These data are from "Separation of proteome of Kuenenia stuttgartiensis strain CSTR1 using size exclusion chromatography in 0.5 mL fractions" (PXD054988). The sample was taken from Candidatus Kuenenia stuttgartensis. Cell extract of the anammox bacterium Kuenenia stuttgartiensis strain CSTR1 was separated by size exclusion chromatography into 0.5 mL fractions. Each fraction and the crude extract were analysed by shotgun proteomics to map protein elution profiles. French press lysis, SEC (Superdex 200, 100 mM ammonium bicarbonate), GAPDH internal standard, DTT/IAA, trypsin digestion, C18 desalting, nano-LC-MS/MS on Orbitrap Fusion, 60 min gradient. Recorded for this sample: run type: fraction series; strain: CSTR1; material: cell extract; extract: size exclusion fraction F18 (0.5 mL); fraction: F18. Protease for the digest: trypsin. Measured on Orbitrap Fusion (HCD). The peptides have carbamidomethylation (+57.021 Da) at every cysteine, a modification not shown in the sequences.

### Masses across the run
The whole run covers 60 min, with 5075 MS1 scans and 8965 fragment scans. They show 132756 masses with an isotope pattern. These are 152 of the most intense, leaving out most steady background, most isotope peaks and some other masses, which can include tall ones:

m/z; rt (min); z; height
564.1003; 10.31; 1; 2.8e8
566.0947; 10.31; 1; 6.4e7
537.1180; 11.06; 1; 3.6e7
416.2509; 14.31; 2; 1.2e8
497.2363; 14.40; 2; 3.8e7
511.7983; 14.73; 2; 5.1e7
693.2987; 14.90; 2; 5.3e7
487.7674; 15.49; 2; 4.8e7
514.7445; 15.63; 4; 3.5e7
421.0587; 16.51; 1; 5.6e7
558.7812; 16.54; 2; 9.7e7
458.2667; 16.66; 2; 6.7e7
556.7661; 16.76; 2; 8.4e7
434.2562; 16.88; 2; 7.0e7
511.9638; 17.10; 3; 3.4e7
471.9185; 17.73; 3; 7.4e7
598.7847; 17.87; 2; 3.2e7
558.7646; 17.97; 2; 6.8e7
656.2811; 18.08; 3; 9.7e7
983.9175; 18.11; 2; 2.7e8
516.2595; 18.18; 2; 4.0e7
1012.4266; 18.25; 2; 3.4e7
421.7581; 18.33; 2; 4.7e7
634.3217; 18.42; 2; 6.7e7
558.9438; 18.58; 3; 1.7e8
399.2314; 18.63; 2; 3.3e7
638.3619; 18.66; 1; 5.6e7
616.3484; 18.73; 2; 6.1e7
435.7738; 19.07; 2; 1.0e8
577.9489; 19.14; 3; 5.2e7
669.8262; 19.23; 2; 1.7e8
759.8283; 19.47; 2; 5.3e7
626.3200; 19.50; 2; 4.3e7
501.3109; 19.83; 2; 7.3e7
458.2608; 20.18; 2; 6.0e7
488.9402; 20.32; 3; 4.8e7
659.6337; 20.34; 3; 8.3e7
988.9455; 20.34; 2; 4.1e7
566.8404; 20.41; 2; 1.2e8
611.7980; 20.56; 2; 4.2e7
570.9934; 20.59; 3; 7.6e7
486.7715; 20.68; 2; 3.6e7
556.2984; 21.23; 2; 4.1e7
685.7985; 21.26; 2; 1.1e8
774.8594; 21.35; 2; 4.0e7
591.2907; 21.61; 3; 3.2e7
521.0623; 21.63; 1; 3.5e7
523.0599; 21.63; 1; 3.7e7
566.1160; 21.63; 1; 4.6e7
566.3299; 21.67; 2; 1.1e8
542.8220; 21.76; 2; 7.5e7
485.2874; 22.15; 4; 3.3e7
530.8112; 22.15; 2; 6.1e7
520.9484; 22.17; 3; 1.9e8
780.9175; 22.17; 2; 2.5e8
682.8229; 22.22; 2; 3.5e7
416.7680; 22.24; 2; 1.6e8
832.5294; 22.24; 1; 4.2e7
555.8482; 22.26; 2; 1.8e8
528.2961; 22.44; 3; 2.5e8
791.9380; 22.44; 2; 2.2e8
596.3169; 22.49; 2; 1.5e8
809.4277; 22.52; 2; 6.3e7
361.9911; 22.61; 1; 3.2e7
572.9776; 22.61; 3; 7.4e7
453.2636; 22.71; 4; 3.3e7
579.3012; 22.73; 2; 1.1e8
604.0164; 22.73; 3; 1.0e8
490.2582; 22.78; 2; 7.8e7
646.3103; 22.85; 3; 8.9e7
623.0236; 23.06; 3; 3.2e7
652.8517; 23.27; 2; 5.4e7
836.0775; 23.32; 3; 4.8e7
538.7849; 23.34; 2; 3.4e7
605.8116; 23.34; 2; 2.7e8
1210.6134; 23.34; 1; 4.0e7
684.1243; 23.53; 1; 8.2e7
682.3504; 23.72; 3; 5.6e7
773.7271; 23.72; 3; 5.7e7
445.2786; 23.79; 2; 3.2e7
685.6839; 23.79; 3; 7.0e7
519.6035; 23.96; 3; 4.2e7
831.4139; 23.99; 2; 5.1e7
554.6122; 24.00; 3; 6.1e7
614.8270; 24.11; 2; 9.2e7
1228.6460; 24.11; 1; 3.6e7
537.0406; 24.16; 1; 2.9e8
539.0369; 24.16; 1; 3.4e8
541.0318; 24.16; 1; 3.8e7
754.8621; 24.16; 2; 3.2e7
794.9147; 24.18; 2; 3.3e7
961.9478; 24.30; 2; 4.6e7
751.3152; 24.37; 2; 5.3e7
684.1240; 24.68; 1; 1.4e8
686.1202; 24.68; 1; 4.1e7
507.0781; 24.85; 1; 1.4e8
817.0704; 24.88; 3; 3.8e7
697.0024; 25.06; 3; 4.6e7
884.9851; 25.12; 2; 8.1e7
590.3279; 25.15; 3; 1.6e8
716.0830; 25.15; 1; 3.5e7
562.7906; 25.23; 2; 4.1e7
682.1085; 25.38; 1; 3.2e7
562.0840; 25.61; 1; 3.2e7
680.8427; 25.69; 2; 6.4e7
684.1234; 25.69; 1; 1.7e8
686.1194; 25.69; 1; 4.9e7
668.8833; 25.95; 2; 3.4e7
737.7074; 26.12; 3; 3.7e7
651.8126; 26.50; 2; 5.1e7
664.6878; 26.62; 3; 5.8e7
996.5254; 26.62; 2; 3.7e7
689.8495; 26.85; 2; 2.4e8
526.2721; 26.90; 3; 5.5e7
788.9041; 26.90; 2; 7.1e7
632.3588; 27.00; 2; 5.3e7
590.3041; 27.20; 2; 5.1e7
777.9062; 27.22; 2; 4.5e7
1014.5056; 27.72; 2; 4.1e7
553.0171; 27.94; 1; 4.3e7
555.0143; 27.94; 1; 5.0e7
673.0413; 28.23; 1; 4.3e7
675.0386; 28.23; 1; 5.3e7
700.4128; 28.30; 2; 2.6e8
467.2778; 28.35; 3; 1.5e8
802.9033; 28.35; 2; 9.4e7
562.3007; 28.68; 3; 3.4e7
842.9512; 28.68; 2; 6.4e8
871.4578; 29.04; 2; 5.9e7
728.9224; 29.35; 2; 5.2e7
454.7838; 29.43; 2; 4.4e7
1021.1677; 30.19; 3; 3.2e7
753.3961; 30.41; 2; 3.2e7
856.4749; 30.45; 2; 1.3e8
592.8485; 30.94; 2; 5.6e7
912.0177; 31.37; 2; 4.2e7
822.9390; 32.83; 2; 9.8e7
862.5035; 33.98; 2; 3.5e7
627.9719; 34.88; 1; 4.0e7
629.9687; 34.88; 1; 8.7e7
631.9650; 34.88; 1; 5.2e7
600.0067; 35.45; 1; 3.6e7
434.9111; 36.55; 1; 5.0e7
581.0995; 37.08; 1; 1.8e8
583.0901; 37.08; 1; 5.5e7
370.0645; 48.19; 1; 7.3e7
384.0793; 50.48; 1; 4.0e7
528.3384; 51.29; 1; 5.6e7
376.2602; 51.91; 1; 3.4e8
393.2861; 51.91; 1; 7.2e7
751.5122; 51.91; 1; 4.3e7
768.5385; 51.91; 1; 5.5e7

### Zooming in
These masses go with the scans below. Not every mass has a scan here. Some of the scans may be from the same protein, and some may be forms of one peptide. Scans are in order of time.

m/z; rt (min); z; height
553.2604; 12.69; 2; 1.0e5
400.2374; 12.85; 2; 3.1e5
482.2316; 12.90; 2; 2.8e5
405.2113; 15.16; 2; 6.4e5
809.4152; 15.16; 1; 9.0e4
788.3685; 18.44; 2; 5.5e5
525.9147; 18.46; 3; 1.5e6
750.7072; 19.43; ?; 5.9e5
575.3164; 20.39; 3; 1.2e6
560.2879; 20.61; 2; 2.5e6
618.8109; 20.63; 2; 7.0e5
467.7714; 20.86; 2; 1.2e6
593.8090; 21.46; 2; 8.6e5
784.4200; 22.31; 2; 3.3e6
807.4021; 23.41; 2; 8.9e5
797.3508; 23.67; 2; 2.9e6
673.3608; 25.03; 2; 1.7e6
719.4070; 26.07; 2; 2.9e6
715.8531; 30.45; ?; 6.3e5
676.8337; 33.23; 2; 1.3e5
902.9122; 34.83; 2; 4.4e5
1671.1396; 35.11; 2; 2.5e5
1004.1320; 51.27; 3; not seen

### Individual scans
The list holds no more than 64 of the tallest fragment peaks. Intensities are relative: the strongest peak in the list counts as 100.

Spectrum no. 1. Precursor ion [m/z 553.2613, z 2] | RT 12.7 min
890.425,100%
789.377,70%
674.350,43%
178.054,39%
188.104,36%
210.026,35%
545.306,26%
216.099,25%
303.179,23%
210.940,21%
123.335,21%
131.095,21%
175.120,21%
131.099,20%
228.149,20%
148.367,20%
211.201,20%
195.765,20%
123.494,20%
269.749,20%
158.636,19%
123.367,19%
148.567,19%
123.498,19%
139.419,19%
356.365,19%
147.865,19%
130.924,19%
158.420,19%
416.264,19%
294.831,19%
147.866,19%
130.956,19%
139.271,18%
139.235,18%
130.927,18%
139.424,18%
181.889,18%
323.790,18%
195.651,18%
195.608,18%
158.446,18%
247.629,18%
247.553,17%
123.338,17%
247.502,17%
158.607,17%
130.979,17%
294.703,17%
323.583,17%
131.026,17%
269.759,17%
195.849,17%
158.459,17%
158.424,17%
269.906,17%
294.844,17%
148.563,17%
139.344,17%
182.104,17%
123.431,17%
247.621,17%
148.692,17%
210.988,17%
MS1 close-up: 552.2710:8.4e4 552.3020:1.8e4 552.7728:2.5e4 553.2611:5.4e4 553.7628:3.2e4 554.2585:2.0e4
Ranked matches:
  NTTDEEIQR (firm)
Peak assignments: y1+ (175.120); a2+ (188.104); b2+ (216.099); y2+ (303.179); y3+ (416.264); y4+ (545.306); y5+ (674.350); y6+ (789.377); y7+ (890.425)

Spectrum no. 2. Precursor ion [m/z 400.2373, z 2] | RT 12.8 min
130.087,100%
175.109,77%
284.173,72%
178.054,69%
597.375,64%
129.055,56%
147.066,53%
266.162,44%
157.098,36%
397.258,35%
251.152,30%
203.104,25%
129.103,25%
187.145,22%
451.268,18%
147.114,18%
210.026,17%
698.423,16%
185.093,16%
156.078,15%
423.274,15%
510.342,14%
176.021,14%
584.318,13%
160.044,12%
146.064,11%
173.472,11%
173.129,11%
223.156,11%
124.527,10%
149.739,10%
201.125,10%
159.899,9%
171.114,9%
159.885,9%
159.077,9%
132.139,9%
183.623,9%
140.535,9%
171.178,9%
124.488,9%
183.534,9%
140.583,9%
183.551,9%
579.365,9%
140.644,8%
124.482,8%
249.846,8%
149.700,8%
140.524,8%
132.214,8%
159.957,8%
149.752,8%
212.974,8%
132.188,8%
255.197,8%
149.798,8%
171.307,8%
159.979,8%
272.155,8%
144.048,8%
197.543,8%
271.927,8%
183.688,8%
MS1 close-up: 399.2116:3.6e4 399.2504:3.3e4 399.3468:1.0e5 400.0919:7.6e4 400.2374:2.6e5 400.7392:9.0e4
Ranked matches:
  TTSILHK (firm)
Peak assignments: y1-H2O+ (129.103); y1-NH3+ (130.087); y1+ (147.114); a2+ (175.109); b2-H2O+ (185.093); b2+ (203.104); y2-H2O+ (266.162); y2+ (284.173); y3+ (397.258); int(SILH) (451.268); y4+ (510.342); y5-H2O+ (579.365); y5+ (597.375); y6+ (698.423)

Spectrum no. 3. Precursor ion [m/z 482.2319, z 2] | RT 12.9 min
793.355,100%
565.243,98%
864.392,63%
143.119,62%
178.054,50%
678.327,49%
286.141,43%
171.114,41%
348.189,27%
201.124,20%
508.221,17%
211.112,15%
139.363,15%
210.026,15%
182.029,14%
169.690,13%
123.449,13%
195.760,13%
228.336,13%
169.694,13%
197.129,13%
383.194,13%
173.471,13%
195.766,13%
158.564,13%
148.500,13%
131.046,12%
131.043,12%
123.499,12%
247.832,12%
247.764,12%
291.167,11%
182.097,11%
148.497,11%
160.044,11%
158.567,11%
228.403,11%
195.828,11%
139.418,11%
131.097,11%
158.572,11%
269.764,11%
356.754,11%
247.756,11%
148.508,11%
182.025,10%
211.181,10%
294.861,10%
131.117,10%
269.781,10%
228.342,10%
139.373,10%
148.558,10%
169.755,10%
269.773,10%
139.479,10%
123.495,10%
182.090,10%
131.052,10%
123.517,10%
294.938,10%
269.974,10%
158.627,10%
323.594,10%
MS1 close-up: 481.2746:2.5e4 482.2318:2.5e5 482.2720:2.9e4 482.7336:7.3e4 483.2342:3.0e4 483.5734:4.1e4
Ranked matches:
  VADIGCGSGK (firm)
Peak assignments: a2+ (143.119); b2+ (171.114); b3+ (286.141); y3+ (291.167); y4+ (348.189); y5+ (508.221); y6+ (565.243); y7+ (678.327); y8+ (793.355); y9+ (864.392)

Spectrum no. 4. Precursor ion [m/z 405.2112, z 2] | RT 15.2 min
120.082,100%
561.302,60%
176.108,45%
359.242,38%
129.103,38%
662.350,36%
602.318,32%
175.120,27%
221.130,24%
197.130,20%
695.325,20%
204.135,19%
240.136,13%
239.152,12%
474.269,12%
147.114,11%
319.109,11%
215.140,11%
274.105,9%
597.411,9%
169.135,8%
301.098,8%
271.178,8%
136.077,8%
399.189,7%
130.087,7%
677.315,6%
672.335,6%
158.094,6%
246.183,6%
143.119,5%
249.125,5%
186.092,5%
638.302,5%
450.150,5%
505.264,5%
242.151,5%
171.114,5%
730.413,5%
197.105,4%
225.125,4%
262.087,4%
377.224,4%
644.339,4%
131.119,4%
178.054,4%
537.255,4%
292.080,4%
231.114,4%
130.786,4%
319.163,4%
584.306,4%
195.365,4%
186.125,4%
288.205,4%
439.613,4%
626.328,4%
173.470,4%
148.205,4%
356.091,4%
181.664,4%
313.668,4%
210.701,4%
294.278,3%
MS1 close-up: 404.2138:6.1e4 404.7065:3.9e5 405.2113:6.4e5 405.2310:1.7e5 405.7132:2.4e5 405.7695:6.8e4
Ranked matches:
  FTSDAIR (firm)
Peak assignments: F immonium (120.082); y1-NH3+ (158.094); y1+ (175.120); a2+ (221.130); b2-H2O+ (231.114); b2+ (249.125); y2-NH3+ (271.178); int(SDA) (274.105); y2+ (288.205); y3+ (359.242); y4+ (474.269); y5+ (561.302); y6-H2O+ (644.339); y6+ (662.350)

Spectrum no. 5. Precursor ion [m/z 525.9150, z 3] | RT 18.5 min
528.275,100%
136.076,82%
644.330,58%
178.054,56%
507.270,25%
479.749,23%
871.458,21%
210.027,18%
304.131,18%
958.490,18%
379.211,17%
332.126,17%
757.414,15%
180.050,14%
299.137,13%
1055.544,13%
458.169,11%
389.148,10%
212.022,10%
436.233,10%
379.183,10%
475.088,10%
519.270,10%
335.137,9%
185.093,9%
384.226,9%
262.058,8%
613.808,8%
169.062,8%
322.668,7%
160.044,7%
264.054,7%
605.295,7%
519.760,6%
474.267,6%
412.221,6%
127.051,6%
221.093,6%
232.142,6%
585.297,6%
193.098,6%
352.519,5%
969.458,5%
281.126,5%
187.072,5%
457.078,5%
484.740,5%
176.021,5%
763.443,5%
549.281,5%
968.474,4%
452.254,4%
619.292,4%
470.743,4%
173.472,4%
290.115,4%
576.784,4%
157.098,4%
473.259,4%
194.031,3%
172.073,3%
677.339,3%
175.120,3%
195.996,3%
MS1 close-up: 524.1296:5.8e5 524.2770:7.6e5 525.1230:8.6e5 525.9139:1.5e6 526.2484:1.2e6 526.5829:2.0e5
Ranked matches:
  EGYGNPSNIHQFGR (firm)
Peak assignments: Y immonium (136.076); int(PS-CO) (157.098); b2-H2O+ (169.062); int(GN) (172.073); y1+ (175.120); int(PS) (185.093); b2+ (187.072); int(GY-CO) (193.098); int(GY) (221.093); y2+ (232.142); int(NPS-H2O) (281.126); int(NPS) (299.137); y5++ (322.668); b3-H2O+ (332.126); int(YGN) (335.137); y3+ (379.211); b4-H2O+ (389.148); int(PSNI) (412.221); y7++ (436.233); y8-H2O++ (470.743); y8++ (479.749); y4+ (507.270); y9-H2O++ (519.270); y9-NH3++ (519.760); y9++ (528.275); int(PSNIH) (549.281); y10-NH3++ (576.784); y10++ (585.297); y11-NH3++ (605.295); y11++ (613.808); y5+ (644.330); int(PSNIHQ) (677.339); y6+ (757.414); y7+ (871.458); y8+ (958.490); y9+ (1055.544)

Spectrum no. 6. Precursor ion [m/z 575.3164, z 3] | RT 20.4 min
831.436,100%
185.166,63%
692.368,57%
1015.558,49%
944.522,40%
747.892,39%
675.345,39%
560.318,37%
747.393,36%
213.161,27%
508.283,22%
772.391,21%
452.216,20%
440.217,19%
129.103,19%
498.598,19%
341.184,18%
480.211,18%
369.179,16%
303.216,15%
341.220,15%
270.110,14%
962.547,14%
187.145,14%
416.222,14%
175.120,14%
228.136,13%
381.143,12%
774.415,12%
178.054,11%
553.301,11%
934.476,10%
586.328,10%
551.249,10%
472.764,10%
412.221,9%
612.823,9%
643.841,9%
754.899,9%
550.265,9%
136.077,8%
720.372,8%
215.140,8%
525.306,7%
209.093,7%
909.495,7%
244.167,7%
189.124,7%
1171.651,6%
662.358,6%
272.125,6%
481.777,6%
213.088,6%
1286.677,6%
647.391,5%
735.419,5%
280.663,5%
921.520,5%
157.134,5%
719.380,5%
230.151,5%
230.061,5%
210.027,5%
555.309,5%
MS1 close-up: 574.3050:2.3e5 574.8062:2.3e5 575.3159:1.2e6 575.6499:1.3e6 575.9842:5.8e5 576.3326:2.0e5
Ranked matches:
  LVQPDGVAIGVDGAEKR (firm)
Peak assignments: y1+ (175.120); a2+ (185.166); int(PD) (213.088); b2+ (213.161); int(VQ) (228.136); int(PDG) (270.110); int(DGV) (272.125); y5++ (280.663); y2+ (303.216); b3+ (341.220); int(PDGV) (369.179); y8++ (416.222); int(VQPD) (440.217); y9++ (472.764); y10++ (508.283); a5+ (525.306); b5+ (553.301); y5+ (560.318); y12++ (586.328); y13++ (643.841); y6+ (675.345); y14++ (692.368); y15-H2O++ (747.393); y15-NH3++ (747.892); y7+ (774.415); y8+ (831.436); y9+ (944.522); y10+ (1015.558); y12+ (1171.651); y13+ (1286.677)

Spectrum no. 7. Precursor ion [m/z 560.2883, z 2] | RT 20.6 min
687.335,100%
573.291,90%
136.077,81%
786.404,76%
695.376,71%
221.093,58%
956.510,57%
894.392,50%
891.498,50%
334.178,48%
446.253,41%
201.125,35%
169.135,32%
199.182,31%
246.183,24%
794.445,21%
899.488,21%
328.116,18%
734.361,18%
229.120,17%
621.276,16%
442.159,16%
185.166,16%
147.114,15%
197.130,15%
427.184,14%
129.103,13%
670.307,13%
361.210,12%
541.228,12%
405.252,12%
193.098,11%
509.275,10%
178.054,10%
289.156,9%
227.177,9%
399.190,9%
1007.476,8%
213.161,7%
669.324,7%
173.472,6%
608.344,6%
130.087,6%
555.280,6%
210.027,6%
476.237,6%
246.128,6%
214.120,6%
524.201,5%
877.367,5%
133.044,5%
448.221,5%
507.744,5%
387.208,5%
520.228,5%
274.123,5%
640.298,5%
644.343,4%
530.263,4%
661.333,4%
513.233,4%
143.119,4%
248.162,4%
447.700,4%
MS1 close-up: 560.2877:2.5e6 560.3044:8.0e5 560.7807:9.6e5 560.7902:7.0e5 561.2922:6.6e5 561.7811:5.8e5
Ranked matches:
  YGLVNPDDVK (firm)
Peak assignments: y1-H2O+ (129.103); y1-NH3+ (130.087); Y immonium (136.077); y1+ (147.114); int(LV-CO) (185.166); a2+ (193.098); int(LV) (213.161); int(VN) (214.120); b2+ (221.093); y2+ (246.183); int(PDD) (328.116); b3+ (334.178); y3+ (361.210); int(PDDV) (427.184); int(NPDD) (442.159); y4+ (476.237); b5-NH3+ (530.263); y5-H2O+ (555.280); y5+ (573.291); b6+ (644.343); y6-H2O+ (669.324); y6-NH3+ (670.307); y6+ (687.335); y7+ (786.404); y8+ (899.488); y9+ (956.510)
Probable co-eluting peptide: VEPVSVNFTK, 2+, precursor 560.31. Ions: b2+ (229.120); y2+ (248.162); y4+ (509.275); y5+ (608.344); y6+ (695.376); y7+ (794.445); y8+ (891.498)

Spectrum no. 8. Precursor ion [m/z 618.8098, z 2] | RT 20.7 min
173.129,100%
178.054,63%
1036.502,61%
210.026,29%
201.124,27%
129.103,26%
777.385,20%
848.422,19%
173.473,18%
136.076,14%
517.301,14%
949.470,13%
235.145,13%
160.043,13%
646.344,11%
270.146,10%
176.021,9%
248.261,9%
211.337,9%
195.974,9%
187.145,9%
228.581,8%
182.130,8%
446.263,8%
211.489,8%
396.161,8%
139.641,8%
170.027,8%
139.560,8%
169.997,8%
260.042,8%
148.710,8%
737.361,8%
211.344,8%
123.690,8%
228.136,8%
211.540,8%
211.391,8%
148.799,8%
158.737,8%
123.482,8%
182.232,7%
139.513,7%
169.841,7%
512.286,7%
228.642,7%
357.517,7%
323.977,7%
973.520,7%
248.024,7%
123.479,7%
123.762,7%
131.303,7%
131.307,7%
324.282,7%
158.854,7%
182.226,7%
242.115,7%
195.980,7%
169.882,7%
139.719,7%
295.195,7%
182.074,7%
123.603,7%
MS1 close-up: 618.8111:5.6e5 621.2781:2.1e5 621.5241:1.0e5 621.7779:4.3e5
Ranked matches:
  SISTAMEAGIEK (firm)
Peak assignments: y1-H2O+ (129.103); a2+ (173.129); b2+ (201.124); b3-H2O+ (270.146); y4+ (446.263); y5+ (517.301); y6+ (646.344); y7+ (777.385); y8+ (848.422); y9+ (949.470); y10+ (1036.502)

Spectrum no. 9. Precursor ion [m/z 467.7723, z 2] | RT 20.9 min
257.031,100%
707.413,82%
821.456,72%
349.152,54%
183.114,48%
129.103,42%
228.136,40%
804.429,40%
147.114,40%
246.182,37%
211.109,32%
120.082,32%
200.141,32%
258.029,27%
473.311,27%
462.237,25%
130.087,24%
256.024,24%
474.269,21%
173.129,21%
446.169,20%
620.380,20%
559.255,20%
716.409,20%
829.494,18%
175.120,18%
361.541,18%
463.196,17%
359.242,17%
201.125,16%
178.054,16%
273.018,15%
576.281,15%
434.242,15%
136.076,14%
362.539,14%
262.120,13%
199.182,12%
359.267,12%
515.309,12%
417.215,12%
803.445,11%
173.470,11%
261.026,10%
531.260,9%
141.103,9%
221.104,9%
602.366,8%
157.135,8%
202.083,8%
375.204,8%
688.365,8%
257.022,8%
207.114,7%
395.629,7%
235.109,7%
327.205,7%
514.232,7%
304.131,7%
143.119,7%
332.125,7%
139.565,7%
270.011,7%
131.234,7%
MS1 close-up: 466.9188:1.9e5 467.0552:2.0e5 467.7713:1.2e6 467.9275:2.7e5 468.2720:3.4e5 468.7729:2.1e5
Ranked matches:
  LNSFNIVK (firm)
Peak assignments: F immonium (120.082); y1-H2O+ (129.103); y1-NH3+ (130.087); y1+ (147.114); a2+ (200.141); int(NS) (202.083); int(SF-CO) (207.114); b2-NH3+ (211.109); b2+ (228.136); int(SF) (235.109); y2+ (246.182); int(FN) (262.120); int(NIV) (327.205); int(NSF) (349.152); y3+ (359.267); int(FNI) (375.204); a4+ (434.242); b4+ (462.237); int(NSFN) (463.196); y4+ (473.311); b5-NH3+ (559.255); b5+ (576.281); y5+ (620.380); y6+ (707.413); y7-H2O+ (803.445); y7-NH3+ (804.429); y7+ (821.456)

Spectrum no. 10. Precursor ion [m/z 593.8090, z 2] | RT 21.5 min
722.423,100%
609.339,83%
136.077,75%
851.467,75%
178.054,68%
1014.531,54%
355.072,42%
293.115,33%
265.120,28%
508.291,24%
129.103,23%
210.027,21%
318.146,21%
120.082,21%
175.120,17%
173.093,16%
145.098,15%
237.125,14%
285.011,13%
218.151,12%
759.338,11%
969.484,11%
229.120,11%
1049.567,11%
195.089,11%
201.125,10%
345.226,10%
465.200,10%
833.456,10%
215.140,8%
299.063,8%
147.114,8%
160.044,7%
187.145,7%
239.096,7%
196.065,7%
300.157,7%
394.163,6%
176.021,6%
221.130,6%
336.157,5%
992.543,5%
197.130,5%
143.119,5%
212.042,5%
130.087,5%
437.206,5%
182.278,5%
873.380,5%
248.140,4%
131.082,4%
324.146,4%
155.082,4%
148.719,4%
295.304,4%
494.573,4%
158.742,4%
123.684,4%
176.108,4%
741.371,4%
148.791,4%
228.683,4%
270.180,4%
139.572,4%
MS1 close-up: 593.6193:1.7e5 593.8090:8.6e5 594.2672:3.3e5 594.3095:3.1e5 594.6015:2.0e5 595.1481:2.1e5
Ranked matches:
  ATYEITYAVR (firm)
Peak assignments: Y immonium (136.077); a2+ (145.098); b2-H2O+ (155.082); b2+ (173.093); y1+ (175.120); int(IT-CO) (187.145); int(IT-H2O) (197.130); int(IT) (215.140); int(TY-CO) (237.125); int(TY) (265.120); int(YE) (293.115); b3-H2O+ (318.146); b3+ (336.157); y3+ (345.226); int(TYE) (394.163); a4+ (437.206); b4+ (465.200); y4+ (508.291); y5+ (609.339); y6+ (722.423); y7-H2O+ (833.456); y7+ (851.467); y8+ (1014.531)

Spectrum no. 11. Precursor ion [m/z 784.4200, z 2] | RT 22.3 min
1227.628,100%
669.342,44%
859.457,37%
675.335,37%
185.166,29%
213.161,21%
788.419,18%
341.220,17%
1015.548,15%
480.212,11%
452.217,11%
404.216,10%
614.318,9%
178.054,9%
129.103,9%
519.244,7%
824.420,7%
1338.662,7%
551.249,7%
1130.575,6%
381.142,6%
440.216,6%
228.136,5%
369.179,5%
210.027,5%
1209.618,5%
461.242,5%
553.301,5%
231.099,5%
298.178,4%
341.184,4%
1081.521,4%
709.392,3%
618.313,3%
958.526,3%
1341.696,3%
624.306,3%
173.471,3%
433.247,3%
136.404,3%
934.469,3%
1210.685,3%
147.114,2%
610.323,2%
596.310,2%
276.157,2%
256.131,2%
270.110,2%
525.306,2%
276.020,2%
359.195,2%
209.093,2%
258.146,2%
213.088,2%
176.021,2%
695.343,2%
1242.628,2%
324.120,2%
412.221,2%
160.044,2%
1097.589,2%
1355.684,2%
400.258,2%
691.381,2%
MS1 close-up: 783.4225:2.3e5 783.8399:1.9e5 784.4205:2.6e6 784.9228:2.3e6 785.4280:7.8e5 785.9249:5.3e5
Compared with scan 6, the neutral mass is about 156.10 Da lighter. Recurring here: that scan's b2+, b3+ and b5+. Moved by the same mass: scan 6's y2+ to 147.114 (y1+ here), y5+ to 404.216 (y4+ here), y6+ to 519.244 (y5+ here), y7+ to 618.313 (y6+ here), y8+ to 675.335 (y7+ here).
Ranked matches:
  LVQPDGVAIGVDGAEK (firm)
Peak assignments: y1-H2O+ (129.103); y1+ (147.114); a2+ (185.166); int(PD) (213.088); b2+ (213.161); int(VQ) (228.136); y2-H2O+ (258.146); int(PDG) (270.110); y2+ (276.157); b3+ (341.220); int(PDGV) (369.179); y4+ (404.216); int(VQPD) (440.216); y5+ (519.244); a5+ (525.306); b5+ (553.301); b6+ (610.323); y13++ (614.318); y6+ (618.313); y14-H2O++ (669.342); y7+ (675.335); b7-H2O+ (691.381); b7+ (709.392); y8+ (788.419); y9+ (859.457); y10+ (958.526); y11+ (1015.548); y12+ (1130.575); y13-H2O+ (1209.618); y13+ (1227.628); y14-NH3+ (1338.662); y14+ (1355.684)

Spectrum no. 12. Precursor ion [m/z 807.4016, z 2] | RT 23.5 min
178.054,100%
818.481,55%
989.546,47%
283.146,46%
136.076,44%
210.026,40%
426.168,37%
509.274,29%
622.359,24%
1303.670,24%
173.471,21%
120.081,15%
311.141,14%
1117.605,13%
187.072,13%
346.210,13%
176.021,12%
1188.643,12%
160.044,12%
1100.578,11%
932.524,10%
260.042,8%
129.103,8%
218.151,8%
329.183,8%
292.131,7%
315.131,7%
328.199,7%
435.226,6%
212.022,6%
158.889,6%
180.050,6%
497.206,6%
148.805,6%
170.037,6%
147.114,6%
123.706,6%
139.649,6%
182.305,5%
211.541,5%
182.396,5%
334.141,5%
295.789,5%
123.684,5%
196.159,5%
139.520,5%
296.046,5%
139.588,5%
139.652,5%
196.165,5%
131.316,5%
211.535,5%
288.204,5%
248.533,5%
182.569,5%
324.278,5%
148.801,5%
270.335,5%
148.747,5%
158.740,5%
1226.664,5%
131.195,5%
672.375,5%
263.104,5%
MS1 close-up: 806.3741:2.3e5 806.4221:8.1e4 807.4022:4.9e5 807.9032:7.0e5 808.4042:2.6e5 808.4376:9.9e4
Ranked matches:
  YFDAQGNPVLYQAK (firm)
Peak assignments: F immonium (120.081); y1-H2O+ (129.103); Y immonium (136.076); y1+ (147.114); int(DA) (187.072); y2+ (218.151); int(FD) (263.104); a2+ (283.146); int(YQ) (292.131); b2+ (311.141); int(DAQ) (315.131); y3-H2O+ (328.199); y3-NH3+ (329.183); int(FDA) (334.141); y3+ (346.210); b3+ (426.168); b4+ (497.206); y4+ (509.274); y5+ (622.359); int(PVLYQA) (672.375); y7+ (818.481); y8+ (932.524); y9+ (989.546); y10-NH3+ (1100.578); y10+ (1117.605); y11+ (1188.643); y12+ (1303.670)

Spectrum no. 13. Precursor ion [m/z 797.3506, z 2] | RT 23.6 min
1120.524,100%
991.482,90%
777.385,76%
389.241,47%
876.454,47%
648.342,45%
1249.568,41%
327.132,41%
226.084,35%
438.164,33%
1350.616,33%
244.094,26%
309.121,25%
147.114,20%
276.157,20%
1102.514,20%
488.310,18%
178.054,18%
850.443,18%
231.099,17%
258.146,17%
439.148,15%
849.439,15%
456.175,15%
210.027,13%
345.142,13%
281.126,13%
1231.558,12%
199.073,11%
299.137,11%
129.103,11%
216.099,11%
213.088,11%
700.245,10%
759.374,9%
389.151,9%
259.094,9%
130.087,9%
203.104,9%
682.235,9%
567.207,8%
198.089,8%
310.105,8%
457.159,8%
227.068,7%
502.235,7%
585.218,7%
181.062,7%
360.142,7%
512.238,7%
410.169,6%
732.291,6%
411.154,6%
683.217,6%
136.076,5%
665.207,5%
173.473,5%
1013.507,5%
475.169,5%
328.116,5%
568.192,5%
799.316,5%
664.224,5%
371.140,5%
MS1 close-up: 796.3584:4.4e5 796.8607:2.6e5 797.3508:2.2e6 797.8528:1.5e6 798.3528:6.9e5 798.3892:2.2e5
Ranked matches:
  ENTEEDVECVLEK (firm)
Peak assignments: y1-H2O+ (129.103); y1-NH3+ (130.087); y1+ (147.114); int(TE-CO) (203.104); int(TE-H2O) (213.088); a2+ (216.099); b2-H2O+ (226.084); b2-NH3+ (227.068); int(TE) (231.099); b2+ (244.094); y2-H2O+ (258.146); int(EE) (259.094); y2+ (276.157); b3-H2O+ (327.132); b3-NH3+ (328.116); b3+ (345.142); int(TEE) (360.142); int(VEC-H2O) (371.140); int(VEC) (389.151); y3+ (389.241); b4-H2O+ (456.175); b4-NH3+ (457.159); int(TEED) (475.169); y4+ (488.310); int(ECVL) (502.235); b5-H2O+ (585.218); y5+ (648.342); b6-H2O+ (700.245); y6-H2O+ (759.374); y6+ (777.385); b7-H2O+ (799.316); y7+ (876.454); y8+ (991.482); y9-H2O+ (1102.514); y9+ (1120.524); y10-H2O+ (1231.558); y10+ (1249.568); y11+ (1350.616)

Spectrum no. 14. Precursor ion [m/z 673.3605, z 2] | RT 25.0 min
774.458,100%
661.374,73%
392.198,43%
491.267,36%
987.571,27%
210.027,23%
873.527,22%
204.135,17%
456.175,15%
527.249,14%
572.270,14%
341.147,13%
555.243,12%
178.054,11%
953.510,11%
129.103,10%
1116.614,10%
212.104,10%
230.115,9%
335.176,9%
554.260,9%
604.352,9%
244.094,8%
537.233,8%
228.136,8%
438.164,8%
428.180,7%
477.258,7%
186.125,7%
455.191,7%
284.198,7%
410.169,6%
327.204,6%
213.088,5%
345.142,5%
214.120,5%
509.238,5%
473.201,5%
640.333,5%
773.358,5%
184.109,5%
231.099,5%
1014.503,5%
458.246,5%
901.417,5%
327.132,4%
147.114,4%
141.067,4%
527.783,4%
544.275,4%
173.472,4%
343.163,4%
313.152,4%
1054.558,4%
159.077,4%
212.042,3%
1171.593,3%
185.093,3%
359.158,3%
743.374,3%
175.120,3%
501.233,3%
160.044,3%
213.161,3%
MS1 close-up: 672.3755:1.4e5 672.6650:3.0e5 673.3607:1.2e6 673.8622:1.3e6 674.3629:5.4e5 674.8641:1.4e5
Ranked matches:
  AGTENVIGIVGMGK (firm)
Peak assignments: y1-H2O+ (129.103); int(GT-H2O) (141.067); y1+ (147.114); int(GT) (159.077); y2-H2O+ (186.125); y2+ (204.135); b3-H2O+ (212.104); int(TE-H2O) (213.088); int(VI) (213.161); int(NV) (214.120); b3+ (230.115); int(TE) (231.099); int(EN) (244.094); int(IGI) (284.198); int(TEN-H2O) (327.132); int(NVI) (327.204); y3+ (335.176); b4-H2O+ (341.147); int(ENV) (343.163); int(TEN) (345.142); b4+ (359.158); y4+ (392.198); b5-H2O+ (455.191); b5-NH3+ (456.175); b5+ (473.201); y5+ (491.267); a6+ (544.275); b6-H2O+ (554.260); b6-NH3+ (555.243); b6+ (572.270); y6+ (604.352); y7+ (661.374); y8+ (774.458); y9+ (873.527); y10+ (987.571); y11+ (1116.614)

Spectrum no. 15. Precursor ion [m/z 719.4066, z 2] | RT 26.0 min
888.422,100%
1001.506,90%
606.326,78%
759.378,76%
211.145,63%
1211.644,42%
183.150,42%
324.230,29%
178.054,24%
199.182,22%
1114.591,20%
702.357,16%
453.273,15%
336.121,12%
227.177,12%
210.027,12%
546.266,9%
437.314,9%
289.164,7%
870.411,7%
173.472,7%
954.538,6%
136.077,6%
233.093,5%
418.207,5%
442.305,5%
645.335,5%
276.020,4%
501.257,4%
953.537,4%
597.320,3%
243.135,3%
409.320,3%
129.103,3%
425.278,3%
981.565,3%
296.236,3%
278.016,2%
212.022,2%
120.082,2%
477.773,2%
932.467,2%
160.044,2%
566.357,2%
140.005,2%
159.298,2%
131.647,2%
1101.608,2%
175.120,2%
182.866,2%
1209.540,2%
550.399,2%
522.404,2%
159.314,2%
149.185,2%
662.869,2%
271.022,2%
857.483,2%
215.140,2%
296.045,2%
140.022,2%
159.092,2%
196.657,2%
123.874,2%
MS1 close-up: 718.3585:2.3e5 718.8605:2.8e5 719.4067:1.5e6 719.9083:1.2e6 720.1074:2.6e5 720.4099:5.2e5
Ranked matches:
  LLPLIEGGVQEGGR (firm)
Peak assignments: y1+ (175.120); int(LP-CO) (183.150); a2+ (199.182); int(LP) (211.145); int(IE-CO) (215.140); b2+ (227.177); int(IE) (243.135); y3+ (289.164); a3+ (296.236); b3+ (324.230); a4+ (409.320); y4+ (418.207); b4+ (437.314); int(PLIE) (453.273); y10++ (501.257); a5+ (522.404); y5+ (546.266); b5+ (550.399); y12-H2O++ (597.320); y12++ (606.326); y6+ (645.335); y13++ (662.869); y7+ (702.357); y8+ (759.378); y9-H2O+ (870.411); y9+ (888.422); y10+ (1001.506); y11+ (1114.591); y12+ (1211.644)

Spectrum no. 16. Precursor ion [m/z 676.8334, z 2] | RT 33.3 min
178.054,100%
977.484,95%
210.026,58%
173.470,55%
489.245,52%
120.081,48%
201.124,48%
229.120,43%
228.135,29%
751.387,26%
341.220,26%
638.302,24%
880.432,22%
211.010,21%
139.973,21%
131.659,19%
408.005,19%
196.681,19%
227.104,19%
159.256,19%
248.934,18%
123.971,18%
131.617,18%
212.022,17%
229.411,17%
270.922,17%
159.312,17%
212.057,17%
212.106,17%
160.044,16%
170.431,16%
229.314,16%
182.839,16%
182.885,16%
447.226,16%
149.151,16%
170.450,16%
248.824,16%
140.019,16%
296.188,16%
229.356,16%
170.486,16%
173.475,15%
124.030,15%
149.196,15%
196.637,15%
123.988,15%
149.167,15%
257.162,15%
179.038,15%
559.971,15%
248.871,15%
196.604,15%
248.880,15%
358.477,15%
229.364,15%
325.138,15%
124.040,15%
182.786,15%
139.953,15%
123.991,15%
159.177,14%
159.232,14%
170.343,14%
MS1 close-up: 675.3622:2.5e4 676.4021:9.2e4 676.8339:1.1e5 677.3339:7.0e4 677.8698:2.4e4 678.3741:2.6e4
Ranked matches:
  DLFPEIMSCLK (firm)
Peak assignments: F immonium (120.081); a2+ (201.124); b2+ (229.120); y8++ (489.245); y5+ (638.302); y6+ (751.387); y7+ (880.432); y8+ (977.484)

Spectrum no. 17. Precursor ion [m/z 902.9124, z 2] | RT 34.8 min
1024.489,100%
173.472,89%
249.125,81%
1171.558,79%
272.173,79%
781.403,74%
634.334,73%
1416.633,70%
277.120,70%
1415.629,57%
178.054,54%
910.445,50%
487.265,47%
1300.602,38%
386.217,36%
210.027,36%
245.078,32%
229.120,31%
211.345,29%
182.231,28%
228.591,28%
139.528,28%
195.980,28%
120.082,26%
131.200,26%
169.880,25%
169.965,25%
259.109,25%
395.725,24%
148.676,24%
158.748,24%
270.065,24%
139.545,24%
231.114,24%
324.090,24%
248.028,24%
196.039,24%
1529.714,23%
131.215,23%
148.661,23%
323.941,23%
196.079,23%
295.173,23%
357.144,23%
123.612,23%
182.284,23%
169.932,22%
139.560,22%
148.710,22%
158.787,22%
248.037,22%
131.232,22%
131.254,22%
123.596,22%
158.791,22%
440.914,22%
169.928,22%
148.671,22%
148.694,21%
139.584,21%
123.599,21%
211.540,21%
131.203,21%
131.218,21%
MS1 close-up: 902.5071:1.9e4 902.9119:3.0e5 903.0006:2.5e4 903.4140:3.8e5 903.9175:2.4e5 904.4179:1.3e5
Ranked matches:
  EFLDEFNEFFTNPR (firm)
Peak assignments: F immonium (120.082); a2+ (249.125); b2-H2O+ (259.109); y2+ (272.173); b2+ (277.120); y3+ (386.217); y4+ (487.265); y5+ (634.334); y6+ (781.403); y7+ (910.445); y8+ (1024.489); y9+ (1171.558); y10+ (1300.602); y11+ (1415.629); y11+ 13C (1416.633)

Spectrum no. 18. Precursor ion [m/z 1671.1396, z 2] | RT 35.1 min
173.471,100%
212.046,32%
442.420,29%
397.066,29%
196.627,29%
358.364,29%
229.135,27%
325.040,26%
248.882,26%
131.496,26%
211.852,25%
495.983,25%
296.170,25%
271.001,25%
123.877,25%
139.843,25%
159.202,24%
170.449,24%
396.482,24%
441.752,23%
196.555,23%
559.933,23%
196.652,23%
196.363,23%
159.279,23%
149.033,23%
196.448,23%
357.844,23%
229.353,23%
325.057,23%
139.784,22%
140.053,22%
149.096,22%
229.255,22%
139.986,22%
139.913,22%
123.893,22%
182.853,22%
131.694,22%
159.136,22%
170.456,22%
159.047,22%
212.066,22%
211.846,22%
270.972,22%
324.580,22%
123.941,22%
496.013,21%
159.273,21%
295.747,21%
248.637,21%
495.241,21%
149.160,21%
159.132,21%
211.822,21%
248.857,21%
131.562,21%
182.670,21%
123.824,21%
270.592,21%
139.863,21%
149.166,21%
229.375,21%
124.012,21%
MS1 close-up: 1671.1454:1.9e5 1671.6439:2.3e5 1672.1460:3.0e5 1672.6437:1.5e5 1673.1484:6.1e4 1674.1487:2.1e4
Ranked matches: unidentified

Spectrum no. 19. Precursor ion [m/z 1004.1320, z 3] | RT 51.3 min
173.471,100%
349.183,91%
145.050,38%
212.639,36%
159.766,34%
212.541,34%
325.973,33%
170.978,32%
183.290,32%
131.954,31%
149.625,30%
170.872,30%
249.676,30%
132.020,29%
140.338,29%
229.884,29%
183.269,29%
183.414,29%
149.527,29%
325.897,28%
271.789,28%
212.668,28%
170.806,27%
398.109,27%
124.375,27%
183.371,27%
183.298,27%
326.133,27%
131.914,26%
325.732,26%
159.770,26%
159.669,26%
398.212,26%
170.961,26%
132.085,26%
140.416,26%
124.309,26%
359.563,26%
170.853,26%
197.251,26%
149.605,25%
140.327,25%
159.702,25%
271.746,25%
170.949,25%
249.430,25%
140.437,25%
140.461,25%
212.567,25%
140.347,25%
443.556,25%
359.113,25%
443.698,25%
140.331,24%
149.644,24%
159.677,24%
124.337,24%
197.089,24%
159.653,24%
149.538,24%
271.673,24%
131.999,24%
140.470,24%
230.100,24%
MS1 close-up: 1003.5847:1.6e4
Ranked matches: unassigned

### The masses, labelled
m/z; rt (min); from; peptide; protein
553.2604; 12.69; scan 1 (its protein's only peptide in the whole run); NTTDEEIQR; Uncharacterized protein (A0A6G7GP94) (rests on one peptide)
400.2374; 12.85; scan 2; TTSILHK; pcm
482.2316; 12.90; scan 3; VADIGCGSGK; pcm
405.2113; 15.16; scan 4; FTSDAIR; cysteine desulfurase (A0A2C9CFH5)
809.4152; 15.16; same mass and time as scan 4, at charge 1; FTSDAIR; cysteine desulfurase (A0A2C9CFH5)
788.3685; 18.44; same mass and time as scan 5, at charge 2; EGYGNPSNIHQFGR; cysteine desulfurase (A0A2C9CFH5)
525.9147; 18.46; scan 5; EGYGNPSNIHQFGR; cysteine desulfurase (A0A2C9CFH5)
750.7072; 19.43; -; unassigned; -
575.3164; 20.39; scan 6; LVQPDGVAIGVDGAEKR; pcm
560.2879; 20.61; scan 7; YGLVNPDDVK; cysteine desulfurase (A0A2C9CFH5)
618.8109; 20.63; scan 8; SISTAMEAGIEK; folP
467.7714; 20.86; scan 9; LNSFNIVK; pcm
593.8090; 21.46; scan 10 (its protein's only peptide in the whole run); ATYEITYAVR; pyrD (rests on one peptide)
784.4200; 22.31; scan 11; LVQPDGVAIGVDGAEK; pcm
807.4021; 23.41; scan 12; YFDAQGNPVLYQAK; 4Fe-4S ferredoxin-type domain-containing protein (Q1PXI3)
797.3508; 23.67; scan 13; ENTEEDVECVLEK; cysteine desulfurase (A0A2C9CFH5)
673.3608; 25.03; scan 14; AGTENVIGIVGMGK; cysteine desulfurase (A0A2C9CFH5)
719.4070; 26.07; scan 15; LLPLIEGGVQEGGR; cysteine desulfurase (A0A2C9CFH5)
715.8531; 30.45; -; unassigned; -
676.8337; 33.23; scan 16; DLFPEIMSCLK; folP
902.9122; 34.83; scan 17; EFLDEFNEFFTNPR; pcm
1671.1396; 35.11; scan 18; unassigned; -
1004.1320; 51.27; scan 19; unassigned; -

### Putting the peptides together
- Scans 2, 3, 6, 9, 11 and 17: 6 peptides of Protein-L-isoaspartate O-methyltransferase (pcm, Q1PVH9, Kuenenia stuttgartiensis). These scans cover residues 41-74, 118-125 and 239-252 of its 269 residues.
- Scans 4, 5, 7, 13, 14 and 15: 6 peptides of cysteine desulfurase (nifS_2, A0A2C9CFH5, Kuenenia stuttgartiensis). These scans cover residues 28-48, 125-134, 220-233, 235-248 and 357-369 of its 387 residues.
- Scans 8 and 16: 2 peptides of Dihydropteroate synthase (folP, Q1PYF8, Kuenenia stuttgartiensis). These scans cover residues 175-185 and 187-198 of its 294 residues.